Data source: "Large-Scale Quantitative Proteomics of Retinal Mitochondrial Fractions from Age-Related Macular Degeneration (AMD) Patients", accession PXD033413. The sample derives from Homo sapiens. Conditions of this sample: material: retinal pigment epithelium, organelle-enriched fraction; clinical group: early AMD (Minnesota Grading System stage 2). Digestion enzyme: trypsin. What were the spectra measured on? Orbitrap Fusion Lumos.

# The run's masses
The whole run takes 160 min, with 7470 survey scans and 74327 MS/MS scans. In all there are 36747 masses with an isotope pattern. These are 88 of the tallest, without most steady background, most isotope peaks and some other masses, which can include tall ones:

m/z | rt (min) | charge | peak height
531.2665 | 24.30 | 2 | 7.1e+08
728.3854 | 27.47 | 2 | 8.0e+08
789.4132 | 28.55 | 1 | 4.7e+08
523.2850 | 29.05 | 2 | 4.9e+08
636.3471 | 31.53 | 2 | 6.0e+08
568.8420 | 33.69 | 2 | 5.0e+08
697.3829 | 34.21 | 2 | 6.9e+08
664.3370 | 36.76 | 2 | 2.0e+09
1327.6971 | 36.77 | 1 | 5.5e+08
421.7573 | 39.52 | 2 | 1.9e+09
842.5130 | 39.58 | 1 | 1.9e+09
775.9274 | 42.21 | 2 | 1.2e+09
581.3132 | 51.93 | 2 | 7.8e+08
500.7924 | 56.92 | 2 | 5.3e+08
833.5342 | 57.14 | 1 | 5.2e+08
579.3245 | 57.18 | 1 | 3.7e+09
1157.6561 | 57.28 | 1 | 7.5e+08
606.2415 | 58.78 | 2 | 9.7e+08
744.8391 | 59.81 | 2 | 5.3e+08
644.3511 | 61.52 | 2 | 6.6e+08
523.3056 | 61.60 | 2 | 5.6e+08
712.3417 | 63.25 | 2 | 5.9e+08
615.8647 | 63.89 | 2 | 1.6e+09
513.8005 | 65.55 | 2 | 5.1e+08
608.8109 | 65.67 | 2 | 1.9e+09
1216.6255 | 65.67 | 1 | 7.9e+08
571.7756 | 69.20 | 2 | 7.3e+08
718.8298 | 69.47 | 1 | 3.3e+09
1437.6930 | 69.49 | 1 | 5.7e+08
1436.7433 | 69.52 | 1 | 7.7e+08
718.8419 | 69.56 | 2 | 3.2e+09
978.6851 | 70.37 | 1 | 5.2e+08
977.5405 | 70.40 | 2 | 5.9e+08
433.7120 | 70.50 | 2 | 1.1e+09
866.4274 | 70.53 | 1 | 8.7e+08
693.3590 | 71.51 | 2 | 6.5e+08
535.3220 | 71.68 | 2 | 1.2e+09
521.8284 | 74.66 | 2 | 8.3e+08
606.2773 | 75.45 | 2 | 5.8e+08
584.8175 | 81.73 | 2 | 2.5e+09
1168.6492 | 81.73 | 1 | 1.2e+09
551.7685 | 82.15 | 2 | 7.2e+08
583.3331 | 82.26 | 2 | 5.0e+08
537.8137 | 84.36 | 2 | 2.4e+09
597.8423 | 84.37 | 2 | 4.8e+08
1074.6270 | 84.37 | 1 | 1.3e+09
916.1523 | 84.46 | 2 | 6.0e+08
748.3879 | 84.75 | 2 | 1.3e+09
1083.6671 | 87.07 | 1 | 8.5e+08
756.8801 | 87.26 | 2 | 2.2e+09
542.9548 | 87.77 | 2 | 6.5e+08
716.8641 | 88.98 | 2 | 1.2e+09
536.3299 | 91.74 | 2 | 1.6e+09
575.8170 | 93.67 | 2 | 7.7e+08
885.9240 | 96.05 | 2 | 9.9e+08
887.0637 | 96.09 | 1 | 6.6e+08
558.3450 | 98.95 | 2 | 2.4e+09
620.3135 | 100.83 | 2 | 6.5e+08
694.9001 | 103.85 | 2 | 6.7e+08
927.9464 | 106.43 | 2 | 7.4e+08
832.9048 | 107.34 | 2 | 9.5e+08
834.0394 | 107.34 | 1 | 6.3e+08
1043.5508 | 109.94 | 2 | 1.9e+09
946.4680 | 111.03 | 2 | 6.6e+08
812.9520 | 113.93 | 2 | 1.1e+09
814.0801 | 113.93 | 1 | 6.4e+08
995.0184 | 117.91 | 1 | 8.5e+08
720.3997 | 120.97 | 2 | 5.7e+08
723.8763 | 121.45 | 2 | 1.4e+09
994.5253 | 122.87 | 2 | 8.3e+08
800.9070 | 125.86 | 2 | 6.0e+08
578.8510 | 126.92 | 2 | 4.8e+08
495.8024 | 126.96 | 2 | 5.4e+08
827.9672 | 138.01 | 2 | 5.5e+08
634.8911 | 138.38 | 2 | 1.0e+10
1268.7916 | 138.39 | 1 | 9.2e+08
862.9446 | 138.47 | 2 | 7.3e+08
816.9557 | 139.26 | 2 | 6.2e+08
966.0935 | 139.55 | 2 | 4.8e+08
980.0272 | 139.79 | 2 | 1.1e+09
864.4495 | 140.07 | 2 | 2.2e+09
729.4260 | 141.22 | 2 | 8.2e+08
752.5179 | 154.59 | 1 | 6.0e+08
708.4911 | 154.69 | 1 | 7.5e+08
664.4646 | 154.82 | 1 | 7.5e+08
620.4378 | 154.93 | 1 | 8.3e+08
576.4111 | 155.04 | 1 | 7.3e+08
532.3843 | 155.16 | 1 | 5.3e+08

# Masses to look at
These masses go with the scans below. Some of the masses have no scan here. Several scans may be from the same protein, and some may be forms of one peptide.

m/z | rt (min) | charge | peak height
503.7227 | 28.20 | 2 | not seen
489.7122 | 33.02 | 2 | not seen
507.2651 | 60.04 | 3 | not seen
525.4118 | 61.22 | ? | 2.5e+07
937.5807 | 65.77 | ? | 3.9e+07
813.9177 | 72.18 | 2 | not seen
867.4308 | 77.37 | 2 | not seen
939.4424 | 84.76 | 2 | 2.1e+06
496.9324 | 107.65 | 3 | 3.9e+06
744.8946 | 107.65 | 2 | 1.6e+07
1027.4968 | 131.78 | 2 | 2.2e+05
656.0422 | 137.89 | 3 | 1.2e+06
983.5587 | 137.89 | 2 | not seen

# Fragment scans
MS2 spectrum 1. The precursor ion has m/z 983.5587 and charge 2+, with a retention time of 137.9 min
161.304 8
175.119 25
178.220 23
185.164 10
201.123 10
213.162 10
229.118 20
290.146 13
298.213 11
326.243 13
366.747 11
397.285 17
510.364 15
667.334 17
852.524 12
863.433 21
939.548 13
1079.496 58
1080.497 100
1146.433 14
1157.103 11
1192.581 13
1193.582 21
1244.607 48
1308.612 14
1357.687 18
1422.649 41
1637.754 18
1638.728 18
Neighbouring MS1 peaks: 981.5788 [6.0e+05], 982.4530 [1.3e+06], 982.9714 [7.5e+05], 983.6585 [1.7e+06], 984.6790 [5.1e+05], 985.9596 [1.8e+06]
Assignment: VILALVLPFHPYVENGGK (high)
Protein: a variant or close relative of Protein-L-histidine N-pros-methyltransferase (METTL9, Q9H1A3)
Assignments: {"185.164": "a2", "213.162": "b2", "298.213": "ILA internal", "326.243": "b3", "397.285": "b4", "510.364": "b5", "863.433": "y8", "1244.607": "y11", "1357.687": "y12"}

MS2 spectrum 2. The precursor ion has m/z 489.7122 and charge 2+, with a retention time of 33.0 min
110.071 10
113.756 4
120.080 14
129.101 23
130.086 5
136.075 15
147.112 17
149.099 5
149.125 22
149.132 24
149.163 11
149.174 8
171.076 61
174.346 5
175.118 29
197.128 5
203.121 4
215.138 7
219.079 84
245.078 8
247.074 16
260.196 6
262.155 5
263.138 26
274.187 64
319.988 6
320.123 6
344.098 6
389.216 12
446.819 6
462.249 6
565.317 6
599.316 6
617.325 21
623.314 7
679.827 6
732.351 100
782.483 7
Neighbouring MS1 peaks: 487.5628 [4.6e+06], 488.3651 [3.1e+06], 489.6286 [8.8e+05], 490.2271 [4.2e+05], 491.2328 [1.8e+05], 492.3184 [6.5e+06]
Assignment: DMDEVDVR (very high)
Protein: ATP-binding cassette sub-family C member 5 (ABCC5, O15440)
Assignments: {"175.118": "y1", "219.079": "a2", "245.078": "DE internal", "247.074": "b2", "274.187": "y2", "389.216": "y3", "599.316": "y5-H2O", "617.325": "y5", "732.351": "y6"}

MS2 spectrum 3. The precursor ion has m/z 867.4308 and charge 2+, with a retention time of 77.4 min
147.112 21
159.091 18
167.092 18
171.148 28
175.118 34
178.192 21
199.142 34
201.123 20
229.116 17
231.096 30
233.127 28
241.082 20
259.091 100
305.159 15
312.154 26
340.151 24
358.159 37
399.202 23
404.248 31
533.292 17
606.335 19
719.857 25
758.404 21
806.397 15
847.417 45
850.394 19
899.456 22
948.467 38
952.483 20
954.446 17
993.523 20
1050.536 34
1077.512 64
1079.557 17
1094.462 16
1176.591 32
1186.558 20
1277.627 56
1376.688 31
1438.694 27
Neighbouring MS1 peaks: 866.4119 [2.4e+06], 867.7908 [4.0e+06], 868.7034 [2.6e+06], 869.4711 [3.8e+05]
Assignment: EEVVTVETWQEGSLK (very high)
Protein: Glutathione S-transferase P (GSTP1, P09211)
Assignments: {"147.112": "y1", "159.091": "imm. W", "171.148": "VV-CO internal", "199.142": "VV internal", "201.123": "VT internal", "229.116": "EV internal", "231.096": "a2", "241.082": "b2-H2O", "259.091": "b2", "340.151": "b3-H2O", "358.159": "b3", "404.248": "y4", "533.292": "y5", "847.417": "y7", "948.467": "y8", "1077.512": "y9", "1176.591": "y10", "1277.627": "y11", "1376.688": "y12"}

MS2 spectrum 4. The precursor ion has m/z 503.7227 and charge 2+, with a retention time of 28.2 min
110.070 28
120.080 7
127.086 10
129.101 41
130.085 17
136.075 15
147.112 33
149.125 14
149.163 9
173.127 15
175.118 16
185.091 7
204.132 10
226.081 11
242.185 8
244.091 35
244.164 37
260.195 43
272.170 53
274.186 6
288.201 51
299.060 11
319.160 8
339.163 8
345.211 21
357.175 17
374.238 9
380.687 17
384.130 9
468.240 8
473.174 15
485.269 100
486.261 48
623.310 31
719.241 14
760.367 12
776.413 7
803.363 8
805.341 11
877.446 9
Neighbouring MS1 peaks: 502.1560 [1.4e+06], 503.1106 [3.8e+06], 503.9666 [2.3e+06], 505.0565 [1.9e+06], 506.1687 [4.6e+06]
Assignment: DMHGYDIR (high)
Protein: Sarcosine dehydrogenase, mitochondrial (SARDH, Q9UL12)
Assignments: {"110.070": "imm. H", "136.075": "imm. Y", "175.118": "y1", "288.201": "y2", "380.687": "y6^2+", "384.130": "b3", "473.174": "HGYD internal", "623.310": "y5", "719.241": "b6", "760.367": "y6"}

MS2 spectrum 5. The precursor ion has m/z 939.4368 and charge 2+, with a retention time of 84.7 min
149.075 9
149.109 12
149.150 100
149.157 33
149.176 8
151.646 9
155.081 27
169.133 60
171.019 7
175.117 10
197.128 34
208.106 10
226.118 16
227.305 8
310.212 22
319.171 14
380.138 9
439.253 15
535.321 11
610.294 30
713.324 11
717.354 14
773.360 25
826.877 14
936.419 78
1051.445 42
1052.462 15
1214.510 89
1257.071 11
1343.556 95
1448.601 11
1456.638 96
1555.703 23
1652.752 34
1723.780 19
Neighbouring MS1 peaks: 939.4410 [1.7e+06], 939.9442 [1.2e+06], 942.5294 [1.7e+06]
Assignment: GPAPVLEYDYYGAYGSR (very high)
Protein: Sarcosine dehydrogenase, mitochondrial (SARDH, Q9UL12)
Assignments: {"155.081": "b2", "169.133": "PV-CO internal", "175.117": "y1", "197.128": "PV internal", "208.106": "b3-H2O", "226.118": "b3", "310.212": "PVL internal", "319.171": "y3", "439.253": "PVLE internal", "535.321": "b6", "610.294": "y6", "773.360": "y7", "826.877": "y14^2+", "936.419": "y8", "1051.445": "y9", "1214.510": "y10", "1343.556": "y11", "1456.638": "y12", "1555.703": "y13", "1652.752": "y14", "1723.780": "y15"}

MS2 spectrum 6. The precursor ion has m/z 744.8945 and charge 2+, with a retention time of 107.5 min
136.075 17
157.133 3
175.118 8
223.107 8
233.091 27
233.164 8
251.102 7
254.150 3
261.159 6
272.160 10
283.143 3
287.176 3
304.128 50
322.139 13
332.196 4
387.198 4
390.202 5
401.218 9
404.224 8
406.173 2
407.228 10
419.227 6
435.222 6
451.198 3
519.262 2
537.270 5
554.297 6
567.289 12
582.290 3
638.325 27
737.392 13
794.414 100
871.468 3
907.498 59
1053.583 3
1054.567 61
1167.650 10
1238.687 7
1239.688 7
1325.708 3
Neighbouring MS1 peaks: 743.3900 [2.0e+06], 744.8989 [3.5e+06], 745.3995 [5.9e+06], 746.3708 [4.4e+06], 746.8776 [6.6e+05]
Assignment: YSALFLGVAYGATR (very high)
Protein: ATP synthase F(0) complex subunit e, mitochondrial (ATP5ME, P56385)
Assignments: {"136.075": "imm. Y", "175.118": "y1", "223.107": "a2", "233.091": "b2-H2O", "233.164": "LF-CO internal", "251.102": "b2", "254.150": "SAL-H2O internal", "261.159": "LF internal", "272.160": "SAL internal", "304.128": "b3-H2O", "322.139": "b3", "332.196": "ALF internal", "387.198": "y4-NH3", "404.224": "y4", "407.228": "a4", "419.227": "SALF internal", "435.222": "b4", "554.297": "a5", "567.289": "y5", "582.290": "b5", "638.325": "y6", "737.392": "y7", "794.414": "y8", "907.498": "y9", "1054.567": "y10", "1167.650": "y11", "1238.687": "y12", "1239.688": "y12 isotope", "1325.708": "y13"}

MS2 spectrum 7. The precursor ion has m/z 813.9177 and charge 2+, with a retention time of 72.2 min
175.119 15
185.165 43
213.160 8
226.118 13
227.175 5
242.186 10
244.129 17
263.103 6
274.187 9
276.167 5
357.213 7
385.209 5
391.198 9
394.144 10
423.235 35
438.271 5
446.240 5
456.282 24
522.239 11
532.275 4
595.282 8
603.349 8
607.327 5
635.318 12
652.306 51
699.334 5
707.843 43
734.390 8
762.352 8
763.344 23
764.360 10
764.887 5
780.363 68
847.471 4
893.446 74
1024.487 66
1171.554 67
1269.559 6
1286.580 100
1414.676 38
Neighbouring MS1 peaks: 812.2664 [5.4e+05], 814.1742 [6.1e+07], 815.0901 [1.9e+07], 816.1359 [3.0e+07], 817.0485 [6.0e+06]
Assignment: VIKDFMIQGGDFTR (very high)
Protein: Peptidyl-prolyl cis-trans isomerase B (PPIB, P23284)
Assignments: {"175.119": "y1", "185.165": "a2", "213.160": "b2", "242.186": "IK internal", "244.129": "KD internal", "263.103": "DF internal", "276.167": "y2", "357.213": "IKD internal", "391.198": "KDF internal", "394.144": "DFM internal", "423.235": "y3", "438.271": "b4-H2O", "456.282": "b4", "522.239": "KDFM internal", "595.282": "y5", "603.349": "b5", "652.306": "y6", "699.334": "y12-NH3^2+", "707.843": "y12^2+", "734.390": "b6", "762.352": "y7-H2O", "780.363": "y7", "847.471": "b7", "893.446": "y8", "1024.487": "y9", "1171.554": "y10", "1269.559": "y11-NH3", "1286.580": "y11", "1414.676": "y12"}

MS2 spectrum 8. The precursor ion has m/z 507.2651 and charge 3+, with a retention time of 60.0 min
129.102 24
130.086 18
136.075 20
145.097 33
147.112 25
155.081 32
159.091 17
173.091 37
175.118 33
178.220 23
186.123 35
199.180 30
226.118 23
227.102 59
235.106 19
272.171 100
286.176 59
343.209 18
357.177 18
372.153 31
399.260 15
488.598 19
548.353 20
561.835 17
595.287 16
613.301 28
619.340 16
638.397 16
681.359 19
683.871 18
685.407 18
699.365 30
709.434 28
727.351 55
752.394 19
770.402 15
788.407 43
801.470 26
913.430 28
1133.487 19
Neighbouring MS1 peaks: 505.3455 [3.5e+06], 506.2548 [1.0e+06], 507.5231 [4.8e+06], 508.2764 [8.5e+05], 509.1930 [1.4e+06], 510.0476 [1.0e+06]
Assignment: no peptide assigned

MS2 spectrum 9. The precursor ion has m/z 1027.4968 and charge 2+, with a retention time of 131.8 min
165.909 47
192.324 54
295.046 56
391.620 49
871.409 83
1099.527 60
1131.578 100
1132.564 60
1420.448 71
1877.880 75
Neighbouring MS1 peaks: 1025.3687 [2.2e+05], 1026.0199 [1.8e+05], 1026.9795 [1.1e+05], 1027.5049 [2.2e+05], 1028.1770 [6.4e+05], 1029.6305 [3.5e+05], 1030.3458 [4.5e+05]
Assignment: FNGLLC[Carbamidomethyl]HILDYSFGGGAGR (low)
Protein: Neurogenic locus notch homolog protein 1 (NOTCH1, P46531), if the peptide is right
Assignments: {"871.409": "y9", "1099.527": "y11"}

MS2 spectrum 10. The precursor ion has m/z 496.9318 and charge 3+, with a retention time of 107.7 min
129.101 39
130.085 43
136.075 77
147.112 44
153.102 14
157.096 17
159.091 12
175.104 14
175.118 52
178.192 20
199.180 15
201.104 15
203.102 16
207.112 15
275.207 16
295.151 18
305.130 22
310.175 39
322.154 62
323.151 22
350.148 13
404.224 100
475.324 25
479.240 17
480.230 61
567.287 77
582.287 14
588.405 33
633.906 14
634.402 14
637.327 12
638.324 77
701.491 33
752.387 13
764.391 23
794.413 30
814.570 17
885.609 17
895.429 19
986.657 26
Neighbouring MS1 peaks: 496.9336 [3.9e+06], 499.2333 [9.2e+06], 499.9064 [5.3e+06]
The same neutral mass as scan 6, at another charge and at about the same time. Recurring here: that scan's b5, y1, y4, y5, y6 and y8.
Assignment: YSALFLGVAYGATR (very high)
Protein: ATP synthase F(0) complex subunit e, mitochondrial (ATP5ME, P56385)
Assignments: {"136.075": "imm. Y", "175.118": "y1", "404.224": "y4", "567.287": "y5", "582.287": "b5", "638.324": "y6", "794.413": "y8"}
Looks chimeric with: TTQGLTALLLSLKK (3+, m/z 496.31): y1 147.112, b2 203.102, y2 275.207, y4 475.324, y5 588.405, y6 701.491, y7 814.570, y8 885.609, y9 986.657

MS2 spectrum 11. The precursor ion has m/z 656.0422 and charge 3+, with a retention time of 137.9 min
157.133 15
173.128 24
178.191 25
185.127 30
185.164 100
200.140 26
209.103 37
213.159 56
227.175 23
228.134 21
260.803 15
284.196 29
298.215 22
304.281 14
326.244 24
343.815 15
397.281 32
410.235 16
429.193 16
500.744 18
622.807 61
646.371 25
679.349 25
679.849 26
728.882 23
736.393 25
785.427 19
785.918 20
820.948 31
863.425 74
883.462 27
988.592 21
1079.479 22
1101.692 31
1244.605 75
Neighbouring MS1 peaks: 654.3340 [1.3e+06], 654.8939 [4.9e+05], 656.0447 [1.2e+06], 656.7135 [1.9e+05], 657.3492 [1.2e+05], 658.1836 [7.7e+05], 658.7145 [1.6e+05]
Same neutral mass as scan 1, at another charge and at about the same time. Recurring here: that scan's b2, b3, b4, y8 and y11.
Assignment: VILALVLPFHPYVENGGK (high)
Protein: a variant or close relative of Protein-L-histidine N-pros-methyltransferase (METTL9, Q9H1A3)
Assignments: {"157.133": "LA-CO internal", "185.127": "LA internal", "185.164": "a2", "213.159": "b2", "227.175": "IL internal", "284.196": "ALV internal", "298.215": "ILA internal", "326.244": "b3", "397.281": "b4", "500.744": "y9^2+", "622.807": "y11^2+", "679.349": "y12^2+", "679.849": "y12^2+ isotope", "728.882": "y13^2+", "785.427": "y14^2+", "820.948": "y15^2+", "863.425": "y8", "1244.605": "y11"}

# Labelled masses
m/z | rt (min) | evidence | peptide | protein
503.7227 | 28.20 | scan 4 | DMHGYDIR | SARDH
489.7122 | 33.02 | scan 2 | DMDEVDVR | ABCC5
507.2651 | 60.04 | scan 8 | unknown | -
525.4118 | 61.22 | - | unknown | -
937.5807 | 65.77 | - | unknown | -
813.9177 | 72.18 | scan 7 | VIKDFMIQGGDFTR | PPIB
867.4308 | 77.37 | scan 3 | EEVVTVETWQEGSLK | GSTP1
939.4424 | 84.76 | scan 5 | GPAPVLEYDYYGAYGSR | SARDH
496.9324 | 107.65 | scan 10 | YSALFLGVAYGATR | ATP5ME
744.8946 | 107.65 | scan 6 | YSALFLGVAYGATR | ATP5ME
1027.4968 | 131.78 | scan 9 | FNGLLC[Carbamidomethyl]HILDYSFGGGAGR (uncertain) | NOTCH1, if the peptide is right
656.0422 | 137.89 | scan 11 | VILALVLPFHPYVENGGK | a variant or close relative of METTL9
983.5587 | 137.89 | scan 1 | VILALVLPFHPYVENGGK | a variant or close relative of METTL9

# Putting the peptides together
- Scans 4 and 5: 2 peptides of Sarcosine dehydrogenase, mitochondrial (SARDH, Q9UL12). These scans cover residues 436-443 and 515-531 of its 918 residues.